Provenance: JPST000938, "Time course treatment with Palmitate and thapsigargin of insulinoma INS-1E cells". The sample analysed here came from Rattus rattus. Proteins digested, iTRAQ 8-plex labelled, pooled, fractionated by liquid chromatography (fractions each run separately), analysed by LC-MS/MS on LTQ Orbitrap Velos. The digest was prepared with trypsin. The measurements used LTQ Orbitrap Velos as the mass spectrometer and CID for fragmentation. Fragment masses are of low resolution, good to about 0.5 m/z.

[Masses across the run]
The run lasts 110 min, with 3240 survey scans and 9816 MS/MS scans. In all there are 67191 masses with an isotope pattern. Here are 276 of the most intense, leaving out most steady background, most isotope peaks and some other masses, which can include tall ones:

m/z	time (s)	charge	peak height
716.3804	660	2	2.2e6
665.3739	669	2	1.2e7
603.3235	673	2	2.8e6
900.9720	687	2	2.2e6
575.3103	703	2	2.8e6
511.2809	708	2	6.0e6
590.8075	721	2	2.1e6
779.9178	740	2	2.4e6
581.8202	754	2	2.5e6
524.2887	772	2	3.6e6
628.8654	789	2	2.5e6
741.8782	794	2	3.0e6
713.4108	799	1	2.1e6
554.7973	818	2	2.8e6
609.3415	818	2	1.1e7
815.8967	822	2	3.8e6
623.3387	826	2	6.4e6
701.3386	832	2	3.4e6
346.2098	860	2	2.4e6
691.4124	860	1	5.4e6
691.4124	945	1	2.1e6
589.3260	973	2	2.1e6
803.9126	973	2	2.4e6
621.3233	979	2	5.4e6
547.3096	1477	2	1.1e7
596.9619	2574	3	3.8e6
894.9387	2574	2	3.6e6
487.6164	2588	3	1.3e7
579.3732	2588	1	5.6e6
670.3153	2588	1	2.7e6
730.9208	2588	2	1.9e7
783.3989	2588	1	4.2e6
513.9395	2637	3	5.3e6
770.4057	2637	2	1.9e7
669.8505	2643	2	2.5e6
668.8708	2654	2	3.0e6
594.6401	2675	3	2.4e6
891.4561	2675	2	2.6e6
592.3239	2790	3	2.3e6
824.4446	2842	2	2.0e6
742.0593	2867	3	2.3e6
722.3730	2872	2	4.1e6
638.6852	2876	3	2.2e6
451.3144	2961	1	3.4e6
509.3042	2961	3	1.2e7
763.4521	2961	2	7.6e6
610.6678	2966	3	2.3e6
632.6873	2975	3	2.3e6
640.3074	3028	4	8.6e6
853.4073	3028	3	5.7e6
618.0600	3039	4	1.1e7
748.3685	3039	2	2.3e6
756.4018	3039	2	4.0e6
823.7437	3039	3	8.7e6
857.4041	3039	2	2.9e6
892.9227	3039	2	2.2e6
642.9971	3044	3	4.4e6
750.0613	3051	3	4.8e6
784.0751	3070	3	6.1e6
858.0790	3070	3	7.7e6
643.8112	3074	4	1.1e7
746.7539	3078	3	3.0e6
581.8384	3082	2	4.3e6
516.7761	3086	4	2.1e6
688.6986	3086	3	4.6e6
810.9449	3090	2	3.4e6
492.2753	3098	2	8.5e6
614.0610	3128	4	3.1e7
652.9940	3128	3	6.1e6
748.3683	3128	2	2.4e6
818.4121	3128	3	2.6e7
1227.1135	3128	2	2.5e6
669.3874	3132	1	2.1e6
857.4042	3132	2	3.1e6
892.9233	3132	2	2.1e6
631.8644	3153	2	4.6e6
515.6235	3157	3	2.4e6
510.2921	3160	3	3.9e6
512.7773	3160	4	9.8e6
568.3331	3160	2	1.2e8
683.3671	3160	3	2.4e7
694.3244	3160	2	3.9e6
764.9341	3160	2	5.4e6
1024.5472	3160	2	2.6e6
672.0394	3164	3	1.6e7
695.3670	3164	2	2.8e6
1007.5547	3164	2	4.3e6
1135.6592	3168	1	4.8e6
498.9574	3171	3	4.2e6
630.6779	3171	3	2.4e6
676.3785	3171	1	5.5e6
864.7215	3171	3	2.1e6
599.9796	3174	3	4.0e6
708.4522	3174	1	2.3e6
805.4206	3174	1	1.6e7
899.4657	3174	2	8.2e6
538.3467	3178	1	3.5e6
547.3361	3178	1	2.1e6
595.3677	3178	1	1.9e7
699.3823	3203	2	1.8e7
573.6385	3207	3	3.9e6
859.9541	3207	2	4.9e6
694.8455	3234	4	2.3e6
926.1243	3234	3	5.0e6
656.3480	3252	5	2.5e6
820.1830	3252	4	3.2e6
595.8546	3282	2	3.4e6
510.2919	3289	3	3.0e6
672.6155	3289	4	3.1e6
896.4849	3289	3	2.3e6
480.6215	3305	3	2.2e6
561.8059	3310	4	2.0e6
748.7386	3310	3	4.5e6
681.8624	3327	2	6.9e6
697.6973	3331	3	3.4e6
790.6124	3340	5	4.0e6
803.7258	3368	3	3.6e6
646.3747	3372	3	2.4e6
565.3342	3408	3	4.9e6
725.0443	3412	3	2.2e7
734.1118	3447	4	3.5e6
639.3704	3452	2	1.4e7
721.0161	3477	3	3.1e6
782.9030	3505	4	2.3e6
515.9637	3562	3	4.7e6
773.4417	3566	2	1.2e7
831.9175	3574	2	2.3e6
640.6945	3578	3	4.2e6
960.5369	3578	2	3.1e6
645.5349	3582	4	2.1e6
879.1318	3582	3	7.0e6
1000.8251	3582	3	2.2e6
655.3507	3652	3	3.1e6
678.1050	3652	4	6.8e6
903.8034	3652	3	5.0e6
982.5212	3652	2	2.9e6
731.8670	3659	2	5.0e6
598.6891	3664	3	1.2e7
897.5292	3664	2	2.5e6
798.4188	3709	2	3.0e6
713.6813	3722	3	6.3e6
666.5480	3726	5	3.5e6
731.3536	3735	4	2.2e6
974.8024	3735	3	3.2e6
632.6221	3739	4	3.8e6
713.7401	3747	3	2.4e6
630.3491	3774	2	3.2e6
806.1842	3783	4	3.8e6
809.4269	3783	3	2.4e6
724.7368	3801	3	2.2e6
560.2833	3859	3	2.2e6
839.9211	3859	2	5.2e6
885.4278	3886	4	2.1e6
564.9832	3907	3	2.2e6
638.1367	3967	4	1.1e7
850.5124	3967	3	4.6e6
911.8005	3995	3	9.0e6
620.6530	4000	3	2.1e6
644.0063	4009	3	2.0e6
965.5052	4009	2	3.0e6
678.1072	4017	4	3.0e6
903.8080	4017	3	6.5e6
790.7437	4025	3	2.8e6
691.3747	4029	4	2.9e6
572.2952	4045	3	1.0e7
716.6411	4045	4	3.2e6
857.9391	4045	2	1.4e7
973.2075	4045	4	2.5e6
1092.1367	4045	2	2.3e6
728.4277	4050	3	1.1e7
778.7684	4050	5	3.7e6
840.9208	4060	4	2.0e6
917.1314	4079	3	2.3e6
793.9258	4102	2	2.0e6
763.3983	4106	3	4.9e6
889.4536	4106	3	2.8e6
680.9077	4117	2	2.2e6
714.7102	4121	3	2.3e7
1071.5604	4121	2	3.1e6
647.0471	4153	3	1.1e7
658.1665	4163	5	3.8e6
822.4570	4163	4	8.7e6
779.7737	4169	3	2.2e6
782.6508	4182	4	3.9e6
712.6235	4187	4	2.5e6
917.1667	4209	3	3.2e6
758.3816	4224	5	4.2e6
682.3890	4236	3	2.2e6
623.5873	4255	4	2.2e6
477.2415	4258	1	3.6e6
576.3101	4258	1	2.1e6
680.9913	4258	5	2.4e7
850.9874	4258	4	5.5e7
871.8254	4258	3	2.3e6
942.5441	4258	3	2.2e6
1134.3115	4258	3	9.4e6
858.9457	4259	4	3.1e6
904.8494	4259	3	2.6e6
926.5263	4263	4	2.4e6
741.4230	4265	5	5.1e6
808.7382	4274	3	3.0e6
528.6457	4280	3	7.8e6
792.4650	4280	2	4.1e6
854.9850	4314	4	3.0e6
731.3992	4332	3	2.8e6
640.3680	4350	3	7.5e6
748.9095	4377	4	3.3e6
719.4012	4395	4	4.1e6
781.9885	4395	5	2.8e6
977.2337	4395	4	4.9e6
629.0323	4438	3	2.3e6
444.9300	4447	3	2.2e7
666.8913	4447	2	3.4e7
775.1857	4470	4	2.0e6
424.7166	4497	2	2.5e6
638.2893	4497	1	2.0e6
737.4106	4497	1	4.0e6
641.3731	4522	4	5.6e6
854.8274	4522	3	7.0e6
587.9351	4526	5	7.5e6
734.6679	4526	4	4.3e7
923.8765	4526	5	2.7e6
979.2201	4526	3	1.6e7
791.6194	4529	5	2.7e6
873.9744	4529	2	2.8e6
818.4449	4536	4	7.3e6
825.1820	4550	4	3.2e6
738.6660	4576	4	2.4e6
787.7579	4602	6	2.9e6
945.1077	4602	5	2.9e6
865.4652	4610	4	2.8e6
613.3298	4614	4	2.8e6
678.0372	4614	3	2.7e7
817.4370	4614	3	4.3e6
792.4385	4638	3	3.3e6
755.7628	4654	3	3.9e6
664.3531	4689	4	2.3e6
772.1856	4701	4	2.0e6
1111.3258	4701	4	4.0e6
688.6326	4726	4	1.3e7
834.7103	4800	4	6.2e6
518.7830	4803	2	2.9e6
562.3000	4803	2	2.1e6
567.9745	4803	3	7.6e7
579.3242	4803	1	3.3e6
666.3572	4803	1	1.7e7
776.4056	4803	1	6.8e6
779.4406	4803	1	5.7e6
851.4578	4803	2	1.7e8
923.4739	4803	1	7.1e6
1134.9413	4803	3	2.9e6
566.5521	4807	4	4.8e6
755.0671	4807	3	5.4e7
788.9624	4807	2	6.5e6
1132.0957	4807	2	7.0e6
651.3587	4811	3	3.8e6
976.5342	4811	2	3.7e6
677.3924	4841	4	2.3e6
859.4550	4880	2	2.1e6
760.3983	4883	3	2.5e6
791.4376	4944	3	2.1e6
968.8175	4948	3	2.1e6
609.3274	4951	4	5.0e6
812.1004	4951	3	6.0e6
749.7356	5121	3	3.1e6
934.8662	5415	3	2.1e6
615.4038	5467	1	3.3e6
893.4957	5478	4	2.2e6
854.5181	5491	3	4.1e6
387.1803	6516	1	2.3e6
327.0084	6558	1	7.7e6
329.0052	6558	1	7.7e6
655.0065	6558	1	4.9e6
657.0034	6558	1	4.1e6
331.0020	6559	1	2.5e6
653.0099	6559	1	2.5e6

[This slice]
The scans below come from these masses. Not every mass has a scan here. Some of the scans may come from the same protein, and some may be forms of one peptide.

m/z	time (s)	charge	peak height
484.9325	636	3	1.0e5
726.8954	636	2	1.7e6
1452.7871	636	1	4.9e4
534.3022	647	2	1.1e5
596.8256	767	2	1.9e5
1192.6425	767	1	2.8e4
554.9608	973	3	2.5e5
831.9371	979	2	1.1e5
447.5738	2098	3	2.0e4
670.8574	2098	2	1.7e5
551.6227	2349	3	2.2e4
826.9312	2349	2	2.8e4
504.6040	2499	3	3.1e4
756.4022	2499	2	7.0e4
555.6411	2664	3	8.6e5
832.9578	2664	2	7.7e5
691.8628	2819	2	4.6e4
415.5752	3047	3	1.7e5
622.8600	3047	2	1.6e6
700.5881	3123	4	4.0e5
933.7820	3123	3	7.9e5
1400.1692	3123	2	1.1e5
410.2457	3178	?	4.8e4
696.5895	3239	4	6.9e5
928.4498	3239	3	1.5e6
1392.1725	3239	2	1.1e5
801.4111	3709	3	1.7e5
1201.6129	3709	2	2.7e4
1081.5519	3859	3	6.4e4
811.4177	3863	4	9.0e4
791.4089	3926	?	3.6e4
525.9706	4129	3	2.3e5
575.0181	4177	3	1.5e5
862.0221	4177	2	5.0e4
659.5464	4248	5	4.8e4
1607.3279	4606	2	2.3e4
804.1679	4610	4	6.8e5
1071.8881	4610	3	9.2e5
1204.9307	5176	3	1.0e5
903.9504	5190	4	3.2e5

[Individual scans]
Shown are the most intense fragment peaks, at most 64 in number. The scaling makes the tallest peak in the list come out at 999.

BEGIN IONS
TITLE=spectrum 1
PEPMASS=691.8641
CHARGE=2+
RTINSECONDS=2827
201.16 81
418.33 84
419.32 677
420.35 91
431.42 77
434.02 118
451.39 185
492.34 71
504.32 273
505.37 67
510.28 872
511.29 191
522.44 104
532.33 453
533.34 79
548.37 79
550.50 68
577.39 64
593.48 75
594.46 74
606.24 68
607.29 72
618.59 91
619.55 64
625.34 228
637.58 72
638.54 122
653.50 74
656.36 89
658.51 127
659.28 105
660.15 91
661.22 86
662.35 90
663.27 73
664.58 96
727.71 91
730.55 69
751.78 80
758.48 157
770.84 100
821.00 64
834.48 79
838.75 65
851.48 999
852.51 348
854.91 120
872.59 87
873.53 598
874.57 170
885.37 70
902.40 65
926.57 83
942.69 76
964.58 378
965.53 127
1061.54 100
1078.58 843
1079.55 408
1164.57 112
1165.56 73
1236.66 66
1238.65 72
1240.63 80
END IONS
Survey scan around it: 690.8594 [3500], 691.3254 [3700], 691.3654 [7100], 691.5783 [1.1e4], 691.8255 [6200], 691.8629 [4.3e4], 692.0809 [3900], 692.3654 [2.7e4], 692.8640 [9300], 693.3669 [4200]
Proposed peptide: [iTRAQ8plex]-NLPEDTFSR (95%)
Marked peaks: 510.28 [y4] | 625.34 [y5] | 851.48 [y7] | 964.58 [y8] | 419.32 [b1] | 532.33 [b2] | 758.48 [b4] | 873.53 [b5] | 492.34 [y4-H2O] | 607.29 [y5-H2O] | 834.48 [y7-NH3] | 504.32 [a2] | 730.55 [a4] | 420.35 [b1 iso1] | 511.29 [y4 iso1] | 533.34 [b2 iso1] | 852.51 [y7 iso1] | 874.57 [b5 iso1] | 965.53 [y8 iso1]

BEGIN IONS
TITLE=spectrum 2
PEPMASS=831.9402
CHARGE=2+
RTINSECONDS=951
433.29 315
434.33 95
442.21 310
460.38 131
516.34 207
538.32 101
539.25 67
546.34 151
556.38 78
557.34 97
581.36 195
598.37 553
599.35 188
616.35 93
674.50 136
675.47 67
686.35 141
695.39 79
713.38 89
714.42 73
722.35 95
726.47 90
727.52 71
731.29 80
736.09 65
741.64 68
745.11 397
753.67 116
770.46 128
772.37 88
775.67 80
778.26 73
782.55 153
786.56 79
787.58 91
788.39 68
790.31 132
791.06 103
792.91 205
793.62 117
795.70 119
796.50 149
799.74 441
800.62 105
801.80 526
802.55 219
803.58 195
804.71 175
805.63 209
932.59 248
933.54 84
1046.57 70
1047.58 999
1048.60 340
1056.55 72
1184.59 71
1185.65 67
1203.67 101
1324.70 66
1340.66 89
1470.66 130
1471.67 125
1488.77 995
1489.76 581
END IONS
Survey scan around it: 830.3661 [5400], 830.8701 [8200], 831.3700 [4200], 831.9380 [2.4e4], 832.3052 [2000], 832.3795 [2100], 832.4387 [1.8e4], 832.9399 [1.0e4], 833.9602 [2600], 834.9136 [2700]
Proposed peptide: [iTRAQ8plex]-QLQEEDRGIDR (99%)
Marked peaks: 460.38 [y4] | 616.35 [y5] | 731.29 [y6] | 433.29 [b1] | 546.34 [b2] | 674.50 [b3] | 932.59 [b5] | 1047.58 [b6] | 1203.67 [b7] | 1488.77 [b10] | 745.11 [b10++] | 713.38 [y6-H2O] | 786.56 [b4-NH3] | 434.33 [b1 iso1] | 675.47 [b3 iso1] | 933.54 [b5 iso1] | 1048.60 [b6 iso1] | 1489.76 [b10 iso1]

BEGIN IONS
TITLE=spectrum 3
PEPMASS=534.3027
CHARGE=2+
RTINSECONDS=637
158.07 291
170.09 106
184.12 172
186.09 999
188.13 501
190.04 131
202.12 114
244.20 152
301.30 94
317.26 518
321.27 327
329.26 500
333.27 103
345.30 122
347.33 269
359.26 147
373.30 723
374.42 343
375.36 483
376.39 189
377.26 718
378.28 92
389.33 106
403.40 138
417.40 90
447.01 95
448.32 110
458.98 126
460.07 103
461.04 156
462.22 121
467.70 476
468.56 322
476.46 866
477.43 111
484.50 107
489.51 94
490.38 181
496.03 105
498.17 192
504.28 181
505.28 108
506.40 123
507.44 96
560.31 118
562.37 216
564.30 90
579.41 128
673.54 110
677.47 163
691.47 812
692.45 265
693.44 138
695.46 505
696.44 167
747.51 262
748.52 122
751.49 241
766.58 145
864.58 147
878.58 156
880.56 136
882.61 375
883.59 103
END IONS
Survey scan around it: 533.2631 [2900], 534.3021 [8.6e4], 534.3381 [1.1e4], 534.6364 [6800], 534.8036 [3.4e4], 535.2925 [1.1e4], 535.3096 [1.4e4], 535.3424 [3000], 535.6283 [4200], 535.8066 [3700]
Proposed peptide: none found

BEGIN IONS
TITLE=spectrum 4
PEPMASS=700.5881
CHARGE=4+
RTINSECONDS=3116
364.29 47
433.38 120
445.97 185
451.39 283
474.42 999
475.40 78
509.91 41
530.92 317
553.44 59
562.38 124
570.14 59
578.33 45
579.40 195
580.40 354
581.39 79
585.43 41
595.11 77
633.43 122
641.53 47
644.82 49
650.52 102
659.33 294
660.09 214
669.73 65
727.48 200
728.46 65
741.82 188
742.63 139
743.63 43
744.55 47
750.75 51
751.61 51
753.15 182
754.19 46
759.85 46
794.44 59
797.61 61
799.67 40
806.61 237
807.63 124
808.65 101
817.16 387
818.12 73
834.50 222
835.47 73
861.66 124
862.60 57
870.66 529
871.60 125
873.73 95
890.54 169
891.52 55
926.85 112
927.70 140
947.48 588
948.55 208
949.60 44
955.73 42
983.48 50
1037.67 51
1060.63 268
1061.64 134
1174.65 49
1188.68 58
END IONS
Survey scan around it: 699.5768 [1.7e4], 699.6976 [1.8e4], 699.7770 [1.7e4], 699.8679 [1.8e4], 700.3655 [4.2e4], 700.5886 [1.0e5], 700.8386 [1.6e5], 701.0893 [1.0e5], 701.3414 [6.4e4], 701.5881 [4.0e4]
Proposed peptide: [iTRAQ8plex]-QEASNLLQESNC[Carbamidomethyl]SQYM[Dioxidation]EK[iTRAQ8plex] (90%)
Marked peaks: 451.39 [y1] | 580.40 [y2] | 641.53 [y7++] | 741.82 [y9++] | 806.61 [y10++] | 870.66 [y11++] | 926.85 [y12++] | 983.48 [y13++] | 562.38 [b2] | 633.43 [b3] | 834.50 [b5] | 474.42 [b6++] | 1060.63 [b7] | 530.92 [b7++] | 1188.68 [b8] | 659.33 [b9++] | 759.85 [b11++] | 861.66 [y11-H2O++] | 650.52 [b9-H2O++] | 433.38 [b1 or y1-H2O] | 947.48 [b14++ or b6] | 581.39 [y2 iso1] | 835.47 [b5 iso1] | 1061.64 [b7 iso1]

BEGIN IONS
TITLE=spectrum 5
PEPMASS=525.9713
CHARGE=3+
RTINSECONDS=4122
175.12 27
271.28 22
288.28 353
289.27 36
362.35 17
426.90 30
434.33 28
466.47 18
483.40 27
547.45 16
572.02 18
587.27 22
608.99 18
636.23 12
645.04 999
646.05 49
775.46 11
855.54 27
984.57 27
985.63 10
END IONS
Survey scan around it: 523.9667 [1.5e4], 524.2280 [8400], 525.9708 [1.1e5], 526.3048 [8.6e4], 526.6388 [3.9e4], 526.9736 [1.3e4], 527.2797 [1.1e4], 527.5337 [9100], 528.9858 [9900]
Proposed peptide: [iTRAQ8plex]-ELVERLEDLR (99%)
Marked peaks: 175.12 [y1] | 288.28 [y2] | 434.33 [b1] | 775.46 [b4] | 587.27 [b7++] | 645.04 [b8++] | 271.28 [y2-NH3]

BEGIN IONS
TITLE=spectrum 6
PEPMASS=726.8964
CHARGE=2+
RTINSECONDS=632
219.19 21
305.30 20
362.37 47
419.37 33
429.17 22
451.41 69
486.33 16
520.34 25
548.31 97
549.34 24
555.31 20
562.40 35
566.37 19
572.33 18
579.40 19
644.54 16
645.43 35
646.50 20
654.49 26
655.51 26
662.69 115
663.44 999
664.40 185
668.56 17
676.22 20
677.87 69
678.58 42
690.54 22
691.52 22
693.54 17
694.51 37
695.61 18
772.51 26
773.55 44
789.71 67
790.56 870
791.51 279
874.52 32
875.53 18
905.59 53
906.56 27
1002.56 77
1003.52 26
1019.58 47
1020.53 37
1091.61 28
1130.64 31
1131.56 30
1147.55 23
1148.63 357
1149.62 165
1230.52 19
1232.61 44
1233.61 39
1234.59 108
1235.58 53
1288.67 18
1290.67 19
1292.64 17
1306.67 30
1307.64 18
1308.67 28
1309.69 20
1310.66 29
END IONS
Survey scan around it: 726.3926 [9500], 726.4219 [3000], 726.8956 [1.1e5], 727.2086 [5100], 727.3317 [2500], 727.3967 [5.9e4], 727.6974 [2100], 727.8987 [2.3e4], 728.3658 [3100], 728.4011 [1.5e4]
Proposed peptide: [iTRAQ8plex]-GGEDPNQK[iTRAQ8plex] (99%)
Marked peaks: 451.41 [y1] | 693.54 [y3] | 790.56 [y4] | 905.59 [y5] | 1091.61 [y7] | 362.37 [b1] | 419.37 [b2] | 548.31 [b3] | 663.44 [b4] | 874.52 [b6] | 1002.56 [b7] | 562.40 [y2-NH3] | 772.51 [y4-H2O] | 773.55 [y4-NH3] | 645.43 [b4-H2O] | 520.34 [a3] | 549.34 [b3 iso1] | 664.40 [b4 iso1] | 791.51 [y4 iso1] | 875.53 [b6 iso1] | 906.56 [y5 iso1] | 1003.52 [b7 iso1]

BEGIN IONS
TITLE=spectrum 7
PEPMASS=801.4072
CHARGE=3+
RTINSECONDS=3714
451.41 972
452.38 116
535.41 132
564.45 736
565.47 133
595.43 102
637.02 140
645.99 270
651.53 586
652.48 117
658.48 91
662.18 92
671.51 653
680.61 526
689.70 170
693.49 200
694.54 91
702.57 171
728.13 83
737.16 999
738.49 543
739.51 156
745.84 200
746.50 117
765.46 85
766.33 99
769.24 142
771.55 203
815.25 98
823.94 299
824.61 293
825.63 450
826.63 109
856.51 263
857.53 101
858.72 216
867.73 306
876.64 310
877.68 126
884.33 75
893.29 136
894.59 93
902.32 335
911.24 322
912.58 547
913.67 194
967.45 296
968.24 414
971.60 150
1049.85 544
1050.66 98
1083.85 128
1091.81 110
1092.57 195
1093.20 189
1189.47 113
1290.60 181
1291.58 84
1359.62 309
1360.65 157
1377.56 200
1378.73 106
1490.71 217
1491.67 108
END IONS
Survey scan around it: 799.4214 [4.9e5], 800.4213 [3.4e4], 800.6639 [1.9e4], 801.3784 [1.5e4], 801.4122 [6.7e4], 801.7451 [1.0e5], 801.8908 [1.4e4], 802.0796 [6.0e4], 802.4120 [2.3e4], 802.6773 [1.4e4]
Proposed peptide: [iTRAQ8plex]-TESAYDW[Dioxidation]TSLSSSSIK[iTRAQ8plex] (90%)
Marked peaks: 451.41 [y1] | 564.45 [y2] | 651.53 [y3] | 738.49 [y4] | 825.63 [y5] | 912.58 [y6] | 535.41 [b2] | 693.49 [b4] | 856.51 [b5] | 971.60 [b6] | 1189.47 [b7] | 1290.60 [b8] | 645.99 [b8++] | 1377.56 [b9] | 689.70 [b9++] | 1490.71 [b10] | 745.84 [b10++] | 876.64 [b13++] | 894.59 [y6-H2O] | 637.02 [b8-H2O++] | 1359.62 [b9-H2O] | 680.61 [b9-H2O++] | 737.16 [b10-H2O++] | 823.94 [b12-H2O++] | 867.73 [b13-H2O++] | 911.24 [b14-H2O++] | 967.45 [b15-H2O++] | 452.38 [y1 iso1] | 565.47 [y2 iso1] | 652.48 [y3 iso1] | 694.54 [b4 iso1] | 739.51 [y4 iso1] | 826.63 [y5 iso1] | 857.53 [b5 iso1] | 913.67 [y6 iso1] | 1291.58 [b8 iso1] | 1360.65 [b9-H2O iso1] | 1378.73 [b9 iso1] | 1491.67 [b10 iso1]

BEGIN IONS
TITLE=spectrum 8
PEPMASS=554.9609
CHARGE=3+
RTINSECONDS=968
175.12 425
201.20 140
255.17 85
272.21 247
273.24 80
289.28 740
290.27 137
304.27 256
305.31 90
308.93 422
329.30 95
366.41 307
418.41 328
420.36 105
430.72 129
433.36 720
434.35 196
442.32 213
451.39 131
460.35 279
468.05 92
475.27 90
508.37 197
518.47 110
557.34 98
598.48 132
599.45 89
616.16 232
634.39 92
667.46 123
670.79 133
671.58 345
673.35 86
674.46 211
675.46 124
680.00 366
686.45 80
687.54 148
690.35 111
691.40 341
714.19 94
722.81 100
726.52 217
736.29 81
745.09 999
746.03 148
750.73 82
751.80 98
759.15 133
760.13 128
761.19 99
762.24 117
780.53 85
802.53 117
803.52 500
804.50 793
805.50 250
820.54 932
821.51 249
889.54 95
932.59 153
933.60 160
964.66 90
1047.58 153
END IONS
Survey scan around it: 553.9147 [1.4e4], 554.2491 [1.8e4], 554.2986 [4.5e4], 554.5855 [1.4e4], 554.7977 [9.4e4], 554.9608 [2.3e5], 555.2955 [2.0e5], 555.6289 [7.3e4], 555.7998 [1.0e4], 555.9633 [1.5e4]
The same neutral mass as scan 2, in a different charge state and at about the same time. The peaks in common include that scan's b1, b3, b5, b6, b10++ and y4.
Proposed peptide: [iTRAQ8plex]-QLQEEDRGIDR (99%)
Marked peaks: 175.12 [y1] | 460.35 [y4] | 308.93 [y5++] | 366.41 [y6++] | 430.72 [y7++] | 616.16 [y10++] | 433.36 [b1] | 674.46 [b3] | 803.52 [b4] | 932.59 [b5] | 1047.58 [b6] | 687.54 [b9++] | 745.09 [b10++] | 272.21 [y2-H2O] | 442.32 [y4-H2O] | 518.47 [a2] | 434.35 [b1 iso1]

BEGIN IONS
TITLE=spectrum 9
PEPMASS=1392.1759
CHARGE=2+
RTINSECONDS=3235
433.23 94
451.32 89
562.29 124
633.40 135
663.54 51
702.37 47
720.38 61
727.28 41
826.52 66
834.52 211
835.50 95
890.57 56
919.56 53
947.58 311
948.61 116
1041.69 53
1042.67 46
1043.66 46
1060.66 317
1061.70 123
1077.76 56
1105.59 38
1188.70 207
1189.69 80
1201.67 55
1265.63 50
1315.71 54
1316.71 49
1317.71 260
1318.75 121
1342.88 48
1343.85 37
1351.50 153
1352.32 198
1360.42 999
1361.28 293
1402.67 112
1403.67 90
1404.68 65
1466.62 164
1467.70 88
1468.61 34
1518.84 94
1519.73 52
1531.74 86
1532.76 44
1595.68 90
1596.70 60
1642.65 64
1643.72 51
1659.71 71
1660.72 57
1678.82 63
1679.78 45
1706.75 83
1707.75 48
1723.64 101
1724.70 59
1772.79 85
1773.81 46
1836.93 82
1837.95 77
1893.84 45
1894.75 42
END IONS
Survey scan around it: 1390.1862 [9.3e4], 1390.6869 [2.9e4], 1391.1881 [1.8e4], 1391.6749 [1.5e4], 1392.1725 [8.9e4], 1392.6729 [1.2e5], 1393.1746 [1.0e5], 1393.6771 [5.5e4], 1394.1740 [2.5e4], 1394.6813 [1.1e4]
Compared with scan 4, the neutral mass is about 15.99 Da lighter. The peaks in common include scan 4's b2, b3, b5, b7, b8 and y1.
Proposed peptide: [iTRAQ8plex]-QEASNLLQESNC[Carbamidomethyl]SQYM[Oxidation]EK[iTRAQ8plex] (99%)
Marked peaks: 451.32 [y1] | 727.28 [y3] | 890.57 [y4] | 1105.59 [y6] | 1265.63 [y7] | 1466.62 [y9] | 1595.68 [y10] | 1723.64 [y11] | 1836.93 [y12] | 433.23 [b1] | 562.29 [b2] | 633.40 [b3] | 720.38 [b4] | 834.52 [b5] | 947.58 [b6] | 1060.66 [b7] | 1188.70 [b8] | 1317.71 [b9] | 1518.84 [b11] | 1678.82 [b12] | 1893.84 [b14] | 1706.75 [y11-NH3] | 702.37 [b4-H2O] | 1043.66 [b7-NH3] | 919.56 [a6] | 835.50 [b5 iso1] | 948.61 [b6 iso1] | 1061.70 [b7 iso1] | 1189.69 [b8 iso1] | 1318.75 [b9 iso1] | 1467.70 [y9 iso1] | 1519.73 [b11 iso1] | 1596.70 [y10 iso1] | 1679.78 [b12 iso1] | 1707.75 [y11-NH3 iso1] | 1724.70 [y11 iso1] | 1837.95 [y12 iso1] | 1894.75 [b14 iso1]

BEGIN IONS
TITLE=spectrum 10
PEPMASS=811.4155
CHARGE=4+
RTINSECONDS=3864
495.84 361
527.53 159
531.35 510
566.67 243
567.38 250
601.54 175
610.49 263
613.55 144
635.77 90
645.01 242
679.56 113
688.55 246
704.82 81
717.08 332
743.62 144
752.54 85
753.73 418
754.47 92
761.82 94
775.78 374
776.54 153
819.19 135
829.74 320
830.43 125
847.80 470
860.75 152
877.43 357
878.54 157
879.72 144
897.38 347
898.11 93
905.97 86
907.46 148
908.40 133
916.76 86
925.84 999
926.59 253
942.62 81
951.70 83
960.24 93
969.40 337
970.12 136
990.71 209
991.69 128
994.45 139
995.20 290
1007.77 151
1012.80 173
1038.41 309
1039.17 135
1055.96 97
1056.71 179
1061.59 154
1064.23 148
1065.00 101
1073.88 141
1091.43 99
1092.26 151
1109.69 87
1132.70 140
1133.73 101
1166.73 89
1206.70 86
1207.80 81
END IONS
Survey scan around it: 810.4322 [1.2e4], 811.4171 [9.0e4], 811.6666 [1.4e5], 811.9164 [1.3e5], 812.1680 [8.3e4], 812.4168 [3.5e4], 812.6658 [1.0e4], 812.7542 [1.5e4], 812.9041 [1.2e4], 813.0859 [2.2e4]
Proposed peptide: [iTRAQ8plex]-SEIGGELAASSSGVSTPGSVGHDIITEQPR (90%)
Marked peaks: 753.73 [y14++] | 847.80 [y16++] | 897.38 [y17++] | 925.84 [y18++] | 969.40 [y19++] | 1012.80 [y20++] | 1055.96 [y21++] | 877.43 [b6] | 1061.59 [b8] | 1132.70 [b9] | 819.19 [b15++] | 878.54 [b6 iso1] | 1133.73 [b9 iso1]

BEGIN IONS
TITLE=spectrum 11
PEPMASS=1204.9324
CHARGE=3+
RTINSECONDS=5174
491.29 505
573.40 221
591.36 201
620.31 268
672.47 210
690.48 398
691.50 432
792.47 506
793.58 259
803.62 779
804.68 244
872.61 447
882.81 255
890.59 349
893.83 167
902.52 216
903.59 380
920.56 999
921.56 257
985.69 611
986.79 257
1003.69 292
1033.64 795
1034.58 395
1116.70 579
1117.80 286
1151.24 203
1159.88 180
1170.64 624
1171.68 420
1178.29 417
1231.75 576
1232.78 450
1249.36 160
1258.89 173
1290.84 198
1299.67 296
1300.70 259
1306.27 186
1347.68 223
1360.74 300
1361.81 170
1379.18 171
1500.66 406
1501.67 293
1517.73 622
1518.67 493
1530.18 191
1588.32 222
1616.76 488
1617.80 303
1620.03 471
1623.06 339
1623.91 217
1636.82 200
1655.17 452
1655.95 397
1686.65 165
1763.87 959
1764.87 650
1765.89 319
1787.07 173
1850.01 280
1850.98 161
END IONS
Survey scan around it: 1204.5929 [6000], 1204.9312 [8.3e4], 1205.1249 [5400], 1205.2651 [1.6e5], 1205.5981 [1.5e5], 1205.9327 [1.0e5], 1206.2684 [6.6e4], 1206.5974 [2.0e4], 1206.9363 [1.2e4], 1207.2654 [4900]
Proposed peptide: [iTRAQ8plex]-AGGTVLSILDEM[Oxidation]ENVFVW[Dioxidation]EHLQTAETQSR (90%)
Marked peaks: 491.29 [y4] | 620.31 [y5] | 691.50 [y6] | 792.47 [y7] | 920.56 [y8] | 1033.64 [y9] | 1170.64 [y10] | 1299.67 [y11] | 1517.73 [y12] | 1616.76 [y13] | 1763.87 [y14] | 882.81 [y14++] | 1249.36 [y20++] | 591.36 [b4] | 690.48 [b5] | 803.62 [b6] | 890.59 [b7] | 1003.69 [b8] | 1116.70 [b9] | 1231.75 [b10] | 1360.74 [b11] | 1636.82 [b13] | 1850.01 [b15] | 1290.84 [b20++] | 902.52 [y8-H2O] | 573.40 [b4-H2O] | 672.47 [b5-H2O] | 872.61 [b7-H2O] | 985.69 [b8-H2O] | 793.58 [y7 iso1] | 804.68 [b6 iso1] | 921.56 [y8 iso1] | 986.79 [b8-H2O iso1] | 1034.58 [y9 iso1] | 1117.80 [b9 iso1] | 1171.68 [y10 iso1] | 1232.78 [b10 iso1] | 1300.70 [y11 iso1] | 1361.81 [b11 iso1] | 1518.67 [y12 iso1] | 1617.80 [y13 iso1] | 1764.87 [y14 iso1] | 1850.98 [b15 iso1]

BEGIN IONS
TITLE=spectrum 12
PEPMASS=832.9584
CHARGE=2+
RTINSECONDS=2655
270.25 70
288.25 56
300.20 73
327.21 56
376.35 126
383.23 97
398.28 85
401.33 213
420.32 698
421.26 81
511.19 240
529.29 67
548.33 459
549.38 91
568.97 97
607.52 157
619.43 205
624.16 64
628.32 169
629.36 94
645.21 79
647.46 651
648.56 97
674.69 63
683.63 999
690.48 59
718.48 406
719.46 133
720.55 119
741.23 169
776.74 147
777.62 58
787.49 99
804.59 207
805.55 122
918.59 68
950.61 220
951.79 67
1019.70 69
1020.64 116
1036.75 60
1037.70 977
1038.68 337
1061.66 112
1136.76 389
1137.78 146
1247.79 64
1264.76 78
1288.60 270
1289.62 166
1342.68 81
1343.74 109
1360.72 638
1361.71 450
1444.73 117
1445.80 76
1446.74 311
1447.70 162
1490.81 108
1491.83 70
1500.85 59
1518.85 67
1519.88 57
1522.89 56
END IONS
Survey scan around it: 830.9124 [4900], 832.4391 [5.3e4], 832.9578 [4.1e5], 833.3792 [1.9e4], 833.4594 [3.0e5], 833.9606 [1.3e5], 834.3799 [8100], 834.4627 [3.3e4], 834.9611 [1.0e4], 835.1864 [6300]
Proposed peptide: [Acetyl]-AADTQVSETLK[iTRAQ8plex]R (99%)
Marked peaks: 607.52 [y2] | 720.55 [y3] | 950.61 [y5] | 1037.70 [y6] | 1136.76 [y7] | 568.97 [y7++] | 1264.76 [y8] | 683.63 [y9++] | 741.23 [y10++] | 776.74 [y11++] | 300.20 [b3] | 401.33 [b4] | 529.29 [b5] | 628.32 [b6] | 1490.81 [b11] | 804.59 [y4-NH3] | 1019.70 [y6-H2O] | 1020.64 [y6-NH3] | 1247.79 [y8-NH3] | 624.16 [y8-H2O++] | 674.69 [y9-H2O++] | 383.23 [b4-H2O] | 511.19 [b5-H2O] | 805.55 [y4-NH3 iso1] | 951.79 [y5 iso1] | 1038.68 [y6 iso1] | 1137.78 [y7 iso1] | 1491.83 [b11 iso1]

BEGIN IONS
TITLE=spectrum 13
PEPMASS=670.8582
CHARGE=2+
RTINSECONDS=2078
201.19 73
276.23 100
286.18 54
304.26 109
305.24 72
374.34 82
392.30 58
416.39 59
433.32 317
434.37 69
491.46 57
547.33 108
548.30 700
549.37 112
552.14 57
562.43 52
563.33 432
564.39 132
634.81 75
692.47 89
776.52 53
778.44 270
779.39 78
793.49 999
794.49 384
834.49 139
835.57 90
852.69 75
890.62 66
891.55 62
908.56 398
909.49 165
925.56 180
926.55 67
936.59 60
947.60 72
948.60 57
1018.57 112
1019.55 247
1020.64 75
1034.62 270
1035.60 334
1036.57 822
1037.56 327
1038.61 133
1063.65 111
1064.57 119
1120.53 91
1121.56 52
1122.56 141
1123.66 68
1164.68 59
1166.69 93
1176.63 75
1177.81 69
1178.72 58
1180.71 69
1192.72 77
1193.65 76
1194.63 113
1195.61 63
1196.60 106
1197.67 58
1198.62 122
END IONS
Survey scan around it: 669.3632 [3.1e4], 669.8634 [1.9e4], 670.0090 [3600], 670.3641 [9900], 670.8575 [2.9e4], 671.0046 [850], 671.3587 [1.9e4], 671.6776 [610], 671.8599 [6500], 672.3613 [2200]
Proposed peptide: [iTRAQ8plex]-QDTEFIQR (50%) / [iTRAQ8plex]-QDTEFLQR (50%)
Marked peaks, taking the likeliest candidate: 416.39 [y3] | 563.33 [y4] | 692.47 [y5] | 793.49 [y6] | 908.56 [y7] | 433.32 [b1] | 548.30 [b2] | 778.44 [b4] | 925.56 [b5] | 1038.61 [b6] | 1166.69 [b7] | 286.18 [y2-NH3] | 776.52 [y6-NH3] | 890.62 [y7-H2O] | 434.37 [b1 iso1] | 549.37 [b2 iso1] | 564.39 [y4 iso1] | 779.39 [b4 iso1] | 794.49 [y6 iso1] | 909.49 [y7 iso1] | 926.55 [b5 iso1]

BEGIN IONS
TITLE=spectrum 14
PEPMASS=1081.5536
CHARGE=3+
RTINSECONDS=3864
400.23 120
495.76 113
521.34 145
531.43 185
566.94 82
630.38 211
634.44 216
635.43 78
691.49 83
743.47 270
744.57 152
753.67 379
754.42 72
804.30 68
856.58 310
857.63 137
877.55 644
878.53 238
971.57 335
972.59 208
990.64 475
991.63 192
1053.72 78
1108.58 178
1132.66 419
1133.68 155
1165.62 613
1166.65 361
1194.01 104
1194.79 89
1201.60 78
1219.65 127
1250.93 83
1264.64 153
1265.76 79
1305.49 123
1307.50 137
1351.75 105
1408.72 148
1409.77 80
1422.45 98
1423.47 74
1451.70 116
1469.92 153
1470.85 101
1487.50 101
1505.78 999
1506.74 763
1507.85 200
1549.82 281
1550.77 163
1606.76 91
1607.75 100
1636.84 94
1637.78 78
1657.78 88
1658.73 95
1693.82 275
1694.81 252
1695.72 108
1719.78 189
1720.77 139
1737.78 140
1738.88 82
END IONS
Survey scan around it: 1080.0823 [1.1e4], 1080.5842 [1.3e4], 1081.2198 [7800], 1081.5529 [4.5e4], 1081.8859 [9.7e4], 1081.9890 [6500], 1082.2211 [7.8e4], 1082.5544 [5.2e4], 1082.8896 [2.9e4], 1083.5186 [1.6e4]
Same neutral mass as scan 10, in a different charge state and at about the same time. Recurring here: that scan's b6, b9 and y14++.
Proposed peptide: [iTRAQ8plex]-SEIGGELAASSSGVSTPGSVGHDIITEQPR (99%)
Marked peaks: 400.23 [y3] | 630.38 [y5] | 743.47 [y6] | 856.58 [y7] | 971.57 [y8] | 1108.58 [y9] | 1165.62 [y10] | 1264.64 [y11] | 1351.75 [y12] | 1408.72 [y13] | 1505.78 [y14] | 753.67 [y14++] | 1606.76 [y15] | 804.30 [y15++] | 1693.82 [y16] | 1305.49 [y27++] | 521.34 [b2] | 634.44 [b3] | 691.49 [b4] | 877.55 [b6] | 990.64 [b7] | 1132.66 [b9] | 566.94 [b9++] | 1219.65 [b10] | 1549.82 [b14] | 1636.84 [b15] | 1737.78 [b16] | 1194.01 [b23++] | 1250.93 [b24++] | 1307.50 [b25++] | 1422.45 [b27++] | 1201.60 [b10-H2O] | 635.43 [b3 iso1] | 744.57 [y6 iso1] | 857.63 [y7 iso1] | 878.53 [b6 iso1] | 991.63 [b7 iso1] | 1133.68 [b9 iso1] | 1166.65 [y10 iso1] | 1265.76 [y11 iso1] | 1409.77 [y13 iso1] | 1506.74 [y14 iso1] | 1550.77 [b14 iso1] | 1607.75 [y15 iso1] | 1637.78 [b15 iso1] | 1694.81 [y16 iso1] | 1738.88 [b16 iso1]

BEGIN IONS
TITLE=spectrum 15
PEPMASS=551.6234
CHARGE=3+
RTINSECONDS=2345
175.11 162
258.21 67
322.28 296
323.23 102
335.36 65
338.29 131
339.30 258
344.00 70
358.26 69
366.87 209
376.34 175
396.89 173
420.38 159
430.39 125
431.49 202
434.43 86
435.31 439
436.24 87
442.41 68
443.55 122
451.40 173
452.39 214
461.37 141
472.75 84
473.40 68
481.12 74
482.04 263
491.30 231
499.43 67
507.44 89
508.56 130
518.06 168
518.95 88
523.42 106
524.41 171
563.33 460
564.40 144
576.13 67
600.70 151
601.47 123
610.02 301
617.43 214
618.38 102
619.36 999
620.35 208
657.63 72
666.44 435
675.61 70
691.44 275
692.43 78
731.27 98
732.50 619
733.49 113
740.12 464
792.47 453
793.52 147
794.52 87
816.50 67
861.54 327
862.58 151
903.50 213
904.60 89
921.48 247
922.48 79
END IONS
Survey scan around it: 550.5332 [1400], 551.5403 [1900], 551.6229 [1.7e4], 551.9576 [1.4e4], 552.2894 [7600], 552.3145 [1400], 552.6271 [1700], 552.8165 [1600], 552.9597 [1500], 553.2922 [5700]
Proposed peptide: [iTRAQ8plex]-ADQIETQQLM[Oxidation]R (99%)
Marked peaks: 175.11 [y1] | 322.28 [y2] | 435.31 [y3] | 563.33 [y4] | 691.44 [y5] | 792.47 [y6] | 396.89 [y6++] | 921.48 [y7] | 461.37 [y7++] | 518.06 [y8++] | 376.34 [b1] | 491.30 [b2] | 619.36 [b3] | 732.50 [b4] | 861.54 [b5] | 431.49 [b5++] | 482.04 [b6++] | 610.02 [b8++] | 666.44 [b9++] | 740.12 [b10++] | 657.63 [b9-H2O++] | 436.24 [y3 iso1] | 564.40 [y4 iso1] | 620.35 [b3 iso1] | 692.43 [y5 iso1] | 733.49 [b4 iso1] | 793.52 [y6 iso1] | 862.58 [b5 iso1] | 922.48 [y7 iso1]

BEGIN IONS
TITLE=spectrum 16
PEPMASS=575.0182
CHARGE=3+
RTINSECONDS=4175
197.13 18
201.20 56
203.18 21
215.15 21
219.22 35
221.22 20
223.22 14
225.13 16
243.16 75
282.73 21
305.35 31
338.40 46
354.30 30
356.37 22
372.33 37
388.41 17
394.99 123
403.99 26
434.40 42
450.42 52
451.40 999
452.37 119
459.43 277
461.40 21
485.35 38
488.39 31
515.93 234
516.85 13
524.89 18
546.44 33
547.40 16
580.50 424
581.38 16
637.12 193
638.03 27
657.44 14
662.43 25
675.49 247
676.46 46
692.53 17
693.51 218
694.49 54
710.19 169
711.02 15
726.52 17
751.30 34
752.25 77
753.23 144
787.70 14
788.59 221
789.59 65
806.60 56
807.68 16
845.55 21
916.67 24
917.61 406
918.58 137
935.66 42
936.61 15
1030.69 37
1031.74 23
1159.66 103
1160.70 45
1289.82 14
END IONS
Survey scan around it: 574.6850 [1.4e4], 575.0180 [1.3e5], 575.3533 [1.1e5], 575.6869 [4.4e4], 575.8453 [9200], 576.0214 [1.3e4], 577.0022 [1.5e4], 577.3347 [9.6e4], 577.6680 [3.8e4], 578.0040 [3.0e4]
Proposed peptide: [iTRAQ8plex]-EQIIELELK[iTRAQ8plex] (99%)
Marked peaks: 451.40 [y1] | 282.73 [y2++] | 693.51 [y3] | 806.60 [y4] | 403.99 [y4++] | 935.66 [y5] | 1289.82 [y8] | 675.49 [b3] | 788.59 [b4] | 917.61 [b5] | 1030.69 [b6] | 1159.66 [b7] | 580.50 [b7++] | 637.12 [b8++] | 546.44 [y2-H2O] | 450.42 [b5-H2O++] | 394.99 [b4++ or y4-H2O++] | 459.43 [b5++ or y5-H2O++] | 515.93 [b6++ or y6-H2O++] | 452.37 [y1 iso1] | 547.40 [y2-H2O iso1] | 694.49 [y3 iso1] | 807.68 [y4 iso1] | 918.58 [b5 iso1] | 936.61 [y5 iso1] | 1160.70 [b7 iso1]

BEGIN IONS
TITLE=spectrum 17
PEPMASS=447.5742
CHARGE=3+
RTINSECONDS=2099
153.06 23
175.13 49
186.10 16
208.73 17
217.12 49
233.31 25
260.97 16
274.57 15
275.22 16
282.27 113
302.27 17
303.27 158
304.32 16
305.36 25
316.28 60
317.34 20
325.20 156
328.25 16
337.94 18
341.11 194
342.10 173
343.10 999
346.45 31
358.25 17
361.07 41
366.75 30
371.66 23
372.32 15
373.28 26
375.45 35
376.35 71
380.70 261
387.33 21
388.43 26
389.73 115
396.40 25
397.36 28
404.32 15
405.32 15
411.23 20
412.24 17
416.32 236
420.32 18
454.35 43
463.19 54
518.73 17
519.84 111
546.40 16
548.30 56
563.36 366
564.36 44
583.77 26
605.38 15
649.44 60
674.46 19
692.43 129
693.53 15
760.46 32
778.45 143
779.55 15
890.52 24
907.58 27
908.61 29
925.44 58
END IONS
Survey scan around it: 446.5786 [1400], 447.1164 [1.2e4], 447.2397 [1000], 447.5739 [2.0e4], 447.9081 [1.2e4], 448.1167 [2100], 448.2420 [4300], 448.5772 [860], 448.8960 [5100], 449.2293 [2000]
Proposed peptide: [iTRAQ8plex]-QDTEFIQR (50%) / [iTRAQ8plex]-QDTEFLQR (50%)
Marked peaks, taking the likeliest candidate: 175.13 [y1] | 303.27 [y2] | 416.32 [y3] | 563.36 [y4] | 282.27 [y4++] | 692.43 [y5] | 397.36 [y6++] | 548.30 [b2] | 649.44 [b3] | 325.20 [b3++] | 778.45 [b4] | 389.73 [b4++] | 925.44 [b5] | 463.19 [b5++] | 519.84 [b6++] | 583.77 [b7++] | 890.52 [y7-H2O] | 760.46 [b4-H2O] | 380.70 [b4-H2O++] | 907.58 [b5-H2O] | 564.36 [y4 iso1] | 693.53 [y5 iso1] | 779.55 [b4 iso1]

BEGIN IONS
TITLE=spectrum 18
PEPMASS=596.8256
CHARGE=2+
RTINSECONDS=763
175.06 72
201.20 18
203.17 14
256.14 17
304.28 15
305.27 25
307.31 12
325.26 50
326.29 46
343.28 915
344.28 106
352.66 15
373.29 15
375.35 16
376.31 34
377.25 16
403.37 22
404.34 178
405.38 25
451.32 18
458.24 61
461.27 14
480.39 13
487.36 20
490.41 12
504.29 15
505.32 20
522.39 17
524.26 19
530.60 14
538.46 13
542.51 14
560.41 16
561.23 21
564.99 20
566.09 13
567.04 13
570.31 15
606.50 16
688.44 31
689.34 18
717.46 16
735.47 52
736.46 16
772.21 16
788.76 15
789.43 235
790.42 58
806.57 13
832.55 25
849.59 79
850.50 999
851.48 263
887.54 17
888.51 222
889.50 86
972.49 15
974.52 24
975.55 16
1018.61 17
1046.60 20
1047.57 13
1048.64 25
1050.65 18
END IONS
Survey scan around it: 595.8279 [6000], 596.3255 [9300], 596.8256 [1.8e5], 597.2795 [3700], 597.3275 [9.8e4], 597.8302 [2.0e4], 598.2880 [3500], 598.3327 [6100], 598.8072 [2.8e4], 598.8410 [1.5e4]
Proposed peptide: [iTRAQ8plex]-VTTEDPAR (99%)
Marked peaks: 175.06 [y1] | 343.28 [y3] | 458.24 [y4] | 688.44 [y6] | 789.43 [y7] | 404.34 [b1] | 505.32 [b2] | 735.47 [b4] | 850.50 [b5] | 325.26 [y3-H2O] | 487.36 [b2-H2O] | 832.55 [b5-H2O] | 376.31 [a1] | 405.38 [b1 iso1] | 689.34 [y6 iso1] | 736.46 [b4 iso1] | 790.42 [y7 iso1] | 851.48 [b5 iso1]

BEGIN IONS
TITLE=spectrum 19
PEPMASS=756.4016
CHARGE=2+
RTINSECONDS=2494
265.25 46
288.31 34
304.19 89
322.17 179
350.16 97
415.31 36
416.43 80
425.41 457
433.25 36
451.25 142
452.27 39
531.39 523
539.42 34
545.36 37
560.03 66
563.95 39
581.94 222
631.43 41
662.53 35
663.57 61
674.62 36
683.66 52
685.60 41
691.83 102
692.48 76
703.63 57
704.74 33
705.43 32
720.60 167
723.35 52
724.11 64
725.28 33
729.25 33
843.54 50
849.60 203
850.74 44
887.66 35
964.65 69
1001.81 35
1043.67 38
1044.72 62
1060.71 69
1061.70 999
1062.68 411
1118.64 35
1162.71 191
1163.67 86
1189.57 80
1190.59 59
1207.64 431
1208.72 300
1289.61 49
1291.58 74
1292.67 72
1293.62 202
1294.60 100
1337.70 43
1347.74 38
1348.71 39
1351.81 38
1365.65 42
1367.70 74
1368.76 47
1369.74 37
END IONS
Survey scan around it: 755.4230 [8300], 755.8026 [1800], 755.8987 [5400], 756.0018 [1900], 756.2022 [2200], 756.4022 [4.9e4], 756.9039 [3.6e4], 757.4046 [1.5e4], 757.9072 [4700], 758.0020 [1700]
Proposed peptide: [Acetyl]-SGYTPDEK[iTRAQ8plex]LR (99%)
Marked peaks: 288.31 [y2] | 720.60 [y3] | 849.60 [y4] | 964.65 [y5] | 1061.70 [y6] | 531.39 [y6++] | 1162.71 [y7] | 581.94 [y7++] | 663.57 [y8++] | 691.83 [y9++] | 350.16 [b3] | 451.25 [b4] | 1337.70 [b9] | 1043.67 [y6-H2O] | 1044.72 [y6-NH3] | 433.25 [b4-H2O] | 1207.64 [b8-NH3] | 322.17 [a3] | 452.27 [b4 iso1] | 850.74 [y4 iso1] | 1062.68 [y6 iso1] | 1163.67 [y7 iso1] | 1208.72 [b8-NH3 iso1]

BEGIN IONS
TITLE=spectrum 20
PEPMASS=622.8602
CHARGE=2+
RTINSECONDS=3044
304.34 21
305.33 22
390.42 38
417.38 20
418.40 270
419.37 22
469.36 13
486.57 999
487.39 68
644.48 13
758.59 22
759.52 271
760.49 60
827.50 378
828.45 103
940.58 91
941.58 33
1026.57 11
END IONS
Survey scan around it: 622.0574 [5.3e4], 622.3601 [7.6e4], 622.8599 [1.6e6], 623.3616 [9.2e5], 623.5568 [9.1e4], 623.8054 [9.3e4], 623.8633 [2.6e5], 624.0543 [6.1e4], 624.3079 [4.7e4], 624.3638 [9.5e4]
Proposed peptide: [iTRAQ8plex]-LPEDPITR (90%)
Marked peaks: 486.57 [y4] | 827.50 [y7] | 418.40 [b1] | 644.48 [b3] | 759.52 [b4] | 469.36 [y4-NH3] | 390.42 [a1] | 419.37 [b1 iso1] | 760.49 [b4 iso1] | 828.45 [y7 iso1]

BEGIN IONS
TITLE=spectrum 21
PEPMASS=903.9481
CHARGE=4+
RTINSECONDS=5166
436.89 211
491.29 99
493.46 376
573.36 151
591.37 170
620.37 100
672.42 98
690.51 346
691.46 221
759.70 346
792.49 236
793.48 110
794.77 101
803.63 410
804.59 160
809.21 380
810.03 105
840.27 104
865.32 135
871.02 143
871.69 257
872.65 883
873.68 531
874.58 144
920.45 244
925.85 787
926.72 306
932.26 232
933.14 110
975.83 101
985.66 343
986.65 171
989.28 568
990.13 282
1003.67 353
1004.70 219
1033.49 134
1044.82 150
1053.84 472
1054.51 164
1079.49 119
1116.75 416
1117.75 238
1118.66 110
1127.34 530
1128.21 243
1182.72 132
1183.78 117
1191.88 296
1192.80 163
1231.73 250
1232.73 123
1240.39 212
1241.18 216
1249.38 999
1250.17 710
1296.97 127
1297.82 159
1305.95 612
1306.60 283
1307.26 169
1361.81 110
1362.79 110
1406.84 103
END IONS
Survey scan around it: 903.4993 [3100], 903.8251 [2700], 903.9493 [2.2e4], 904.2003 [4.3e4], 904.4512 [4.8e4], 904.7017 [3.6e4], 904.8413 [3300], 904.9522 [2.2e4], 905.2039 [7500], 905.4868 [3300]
The same neutral mass as scan 11, at another charge and at about the same time. The peaks in common include scan 11's b9, b10, y4, y5, y7, y8, y9 and y20++.
Proposed peptide: [iTRAQ8plex]-AGGTVLSILDEM[Oxidation]ENVFVW[Dioxidation]EHLQTAETQSR (85%)
Marked peaks: 491.29 [y4] | 620.37 [y5] | 792.49 [y7] | 920.45 [y8] | 1033.49 [y9] | 809.21 [y13++] | 932.26 [y15++] | 989.28 [y16++] | 1053.84 [y17++] | 1127.34 [y18++] | 1191.88 [y19++] | 1249.38 [y20++] | 1305.95 [y21++] | 871.02 [y21+++] | 591.37 [b4] | 690.51 [b5] | 803.63 [b6] | 1003.67 [b8] | 1116.75 [b9] | 1231.73 [b10] | 925.85 [b15++] | 1182.72 [y19-H2O++] | 573.36 [b4-H2O] | 672.42 [b5-H2O] | 985.66 [b8-H2O] | 793.48 [y7 iso1] | 804.59 [b6 iso1] | 986.65 [b8-H2O iso1] | 1004.70 [b8 iso1] | 1117.75 [b9 iso1] | 1232.73 [b10 iso1]

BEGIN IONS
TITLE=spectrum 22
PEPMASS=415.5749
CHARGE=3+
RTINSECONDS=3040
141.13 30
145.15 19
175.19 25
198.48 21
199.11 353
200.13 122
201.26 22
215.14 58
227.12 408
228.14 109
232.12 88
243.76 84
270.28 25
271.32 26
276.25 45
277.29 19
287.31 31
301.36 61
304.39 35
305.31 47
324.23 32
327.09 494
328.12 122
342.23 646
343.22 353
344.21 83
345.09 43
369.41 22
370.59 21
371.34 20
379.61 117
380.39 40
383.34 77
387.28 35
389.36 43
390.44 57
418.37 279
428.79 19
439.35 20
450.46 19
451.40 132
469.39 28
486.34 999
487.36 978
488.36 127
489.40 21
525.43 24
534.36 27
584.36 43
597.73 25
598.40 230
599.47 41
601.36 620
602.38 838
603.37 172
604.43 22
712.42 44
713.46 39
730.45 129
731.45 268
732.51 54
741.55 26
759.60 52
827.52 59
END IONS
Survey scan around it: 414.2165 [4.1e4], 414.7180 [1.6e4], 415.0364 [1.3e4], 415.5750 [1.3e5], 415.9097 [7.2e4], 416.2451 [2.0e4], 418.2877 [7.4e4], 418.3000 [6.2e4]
The same neutral mass as scan 20, at another charge and at about the same time. The peaks in common include scan 20's b1, b4, y4 and y7.
Proposed peptide: [iTRAQ8plex]-LPEDPITR (99%)
Marked peaks: 175.19 [y1] | 276.25 [y2] | 389.36 [y3] | 486.34 [y4] | 243.76 [y4++] | 601.36 [y5] | 301.36 [y5++] | 730.45 [y6] | 827.52 [y7] | 418.37 [b1] | 759.60 [b4] | 390.44 [a1]

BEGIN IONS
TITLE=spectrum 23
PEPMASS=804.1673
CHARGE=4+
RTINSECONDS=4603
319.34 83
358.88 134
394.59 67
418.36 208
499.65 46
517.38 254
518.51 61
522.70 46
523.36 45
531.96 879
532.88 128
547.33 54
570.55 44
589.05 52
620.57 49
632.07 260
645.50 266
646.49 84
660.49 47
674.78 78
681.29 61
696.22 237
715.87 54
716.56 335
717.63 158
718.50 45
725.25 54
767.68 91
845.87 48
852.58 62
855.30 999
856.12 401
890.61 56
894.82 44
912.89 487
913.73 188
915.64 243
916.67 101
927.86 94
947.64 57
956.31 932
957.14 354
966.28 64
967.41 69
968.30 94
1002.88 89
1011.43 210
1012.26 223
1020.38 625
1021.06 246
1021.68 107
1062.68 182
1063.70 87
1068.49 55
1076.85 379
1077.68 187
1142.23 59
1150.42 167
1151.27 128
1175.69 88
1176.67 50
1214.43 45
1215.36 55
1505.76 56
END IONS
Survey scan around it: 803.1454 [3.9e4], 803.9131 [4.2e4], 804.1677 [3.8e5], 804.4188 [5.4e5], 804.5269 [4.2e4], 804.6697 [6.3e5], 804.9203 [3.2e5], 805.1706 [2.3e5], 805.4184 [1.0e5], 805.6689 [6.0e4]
Proposed peptide: [iTRAQ8plex]-LVQAAQM[Oxidation]LQSDPYSVPARDYLIDGSR (99%)
Marked peaks: 319.34 [y3] | 547.33 [y5] | 660.49 [y6] | 855.30 [y15++] | 912.89 [y16++] | 956.31 [y17++] | 1020.38 [y18++] | 1076.85 [y19++] | 1150.42 [y20++] | 1214.43 [y21++] | 418.36 [b1] | 517.38 [b2] | 645.50 [b3] | 716.56 [b4] | 358.88 [b4++] | 915.64 [b6] | 1062.68 [b7] | 1175.69 [b8] | 1505.76 [b11] | 531.96 [b7++ or y14-H2O+++] | 518.51 [b2 iso1] | 646.49 [b3 iso1] | 717.63 [b4 iso1] | 916.67 [b6 iso1] | 1063.70 [b7 iso1] | 1176.67 [b8 iso1]

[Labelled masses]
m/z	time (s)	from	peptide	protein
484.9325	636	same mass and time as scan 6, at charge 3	[iTRAQ8plex]-GGEDPNQK[iTRAQ8plex]	Cul2
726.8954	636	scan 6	[iTRAQ8plex]-GGEDPNQK[iTRAQ8plex]	Cul2
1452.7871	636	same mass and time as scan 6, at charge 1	[iTRAQ8plex]-GGEDPNQK[iTRAQ8plex]	Cul2
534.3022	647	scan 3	unknown	-
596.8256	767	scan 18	[iTRAQ8plex]-VTTEDPAR	Pc
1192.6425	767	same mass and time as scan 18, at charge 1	[iTRAQ8plex]-VTTEDPAR	Pc
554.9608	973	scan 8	[iTRAQ8plex]-QLQEEDRGIDR	Mcu
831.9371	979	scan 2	[iTRAQ8plex]-QLQEEDRGIDR	Mcu
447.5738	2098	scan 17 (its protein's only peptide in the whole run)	[iTRAQ8plex]-QDTEFIQR (I or L uncertain)	Pnma2 (rests on one peptide)
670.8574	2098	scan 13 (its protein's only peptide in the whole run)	[iTRAQ8plex]-QDTEFIQR (I or L uncertain)	Pnma2 (rests on one peptide)
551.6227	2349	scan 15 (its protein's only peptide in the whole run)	[iTRAQ8plex]-ADQIETQQLM[Oxidation]R	Ehd1 (or a close relative) (rests on one peptide)
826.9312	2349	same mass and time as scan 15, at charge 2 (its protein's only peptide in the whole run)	[iTRAQ8plex]-ADQIETQQLM[Oxidation]R	Ehd1 (or a close relative) (rests on one peptide)
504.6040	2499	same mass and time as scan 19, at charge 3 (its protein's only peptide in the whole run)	[Acetyl]-SGYTPDEK[iTRAQ8plex]LR	Ndufb6 (rests on one peptide)
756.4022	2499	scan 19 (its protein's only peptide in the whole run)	[Acetyl]-SGYTPDEK[iTRAQ8plex]LR	Ndufb6 (rests on one peptide)
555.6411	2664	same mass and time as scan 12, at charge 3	[Acetyl]-AADTQVSETLK[iTRAQ8plex]R	Gcn1
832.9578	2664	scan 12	[Acetyl]-AADTQVSETLK[iTRAQ8plex]R	Gcn1
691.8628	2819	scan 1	[iTRAQ8plex]-NLPEDTFSR	Htt
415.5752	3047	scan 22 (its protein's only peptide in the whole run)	[iTRAQ8plex]-LPEDPITR	Mrpl9 (rests on one peptide)
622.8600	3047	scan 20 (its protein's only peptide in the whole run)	[iTRAQ8plex]-LPEDPITR	Mrpl9 (rests on one peptide)
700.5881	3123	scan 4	[iTRAQ8plex]-QEASNLLQESNC[Carbamidomethyl]SQYM[Dioxidation]EK[iTRAQ8plex]	Cul2
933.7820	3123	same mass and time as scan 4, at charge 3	[iTRAQ8plex]-QEASNLLQESNC[Carbamidomethyl]SQYM[Dioxidation]EK[iTRAQ8plex]	Cul2
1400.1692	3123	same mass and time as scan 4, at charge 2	[iTRAQ8plex]-QEASNLLQESNC[Carbamidomethyl]SQYM[Dioxidation]EK[iTRAQ8plex]	Cul2
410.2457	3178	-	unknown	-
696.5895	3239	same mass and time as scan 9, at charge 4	[iTRAQ8plex]-QEASNLLQESNC[Carbamidomethyl]SQYM[Oxidation]EK[iTRAQ8plex]	Cul2
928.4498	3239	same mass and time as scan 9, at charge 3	[iTRAQ8plex]-QEASNLLQESNC[Carbamidomethyl]SQYM[Oxidation]EK[iTRAQ8plex]	Cul2
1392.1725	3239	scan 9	[iTRAQ8plex]-QEASNLLQESNC[Carbamidomethyl]SQYM[Oxidation]EK[iTRAQ8plex]	Cul2
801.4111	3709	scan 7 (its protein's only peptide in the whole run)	[iTRAQ8plex]-TESAYDW[Dioxidation]TSLSSSSIK[iTRAQ8plex]	Raph1 (rests on one peptide)
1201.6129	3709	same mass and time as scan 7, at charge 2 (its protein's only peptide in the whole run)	[iTRAQ8plex]-TESAYDW[Dioxidation]TSLSSSSIK[iTRAQ8plex]	Raph1 (rests on one peptide)
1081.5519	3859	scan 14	[iTRAQ8plex]-SEIGGELAASSSGVSTPGSVGHDIITEQPR	Htt
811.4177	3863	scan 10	[iTRAQ8plex]-SEIGGELAASSSGVSTPGSVGHDIITEQPR	Htt
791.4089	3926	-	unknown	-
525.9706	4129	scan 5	[iTRAQ8plex]-ELVERLEDLR	Mcu
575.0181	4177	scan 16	[iTRAQ8plex]-EQIIELELK[iTRAQ8plex]	Gcn1
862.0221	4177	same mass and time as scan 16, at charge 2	[iTRAQ8plex]-EQIIELELK[iTRAQ8plex]	Gcn1
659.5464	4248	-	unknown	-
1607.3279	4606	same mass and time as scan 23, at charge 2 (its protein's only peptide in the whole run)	[iTRAQ8plex]-LVQAAQM[Oxidation]LQSDPYSVPARDYLIDGSR	Vcl (rests on one peptide)
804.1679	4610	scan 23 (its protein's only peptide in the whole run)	[iTRAQ8plex]-LVQAAQM[Oxidation]LQSDPYSVPARDYLIDGSR	Vcl (rests on one peptide)
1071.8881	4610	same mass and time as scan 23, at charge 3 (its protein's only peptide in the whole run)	[iTRAQ8plex]-LVQAAQM[Oxidation]LQSDPYSVPARDYLIDGSR	Vcl (rests on one peptide)
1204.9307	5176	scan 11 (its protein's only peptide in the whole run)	[iTRAQ8plex]-AGGTVLSILDEM[Oxidation]ENVFVW[Dioxidation]EHLQTAETQSR	Mrc2 (rests on one peptide)
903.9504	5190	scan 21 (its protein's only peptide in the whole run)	[iTRAQ8plex]-AGGTVLSILDEM[Oxidation]ENVFVW[Dioxidation]EHLQTAETQSR	Mrc2 (rests on one peptide)

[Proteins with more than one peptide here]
- Scans 1, 10 and 14: 2 peptides of Huntingtin (Htt, P51111, Rattus norvegicus). These scans cover residues 442-471 and 1705-1713 of its 3110 residues.
- Scans 2, 5 and 8: 2 peptides of Calcium uniporter protein (Mcu, A6K3V1, Rattus norvegicus). These scans cover residues 113-123 and 201-210 of its 350 residues.
- Scans 4, 6 and 9: 2 peptides of Cullin 2 (Cul2, D4A0H4, Rattus norvegicus). These scans cover residues 172-179 and 221-238 of its 745 residues.
- Scans 12 and 16: 2 peptides of Stalled ribosome sensor GCN1 (Gcn1, F1LRI5, Rattus norvegicus). These scans cover residues 2-13 and 803-811 of its 2671 residues.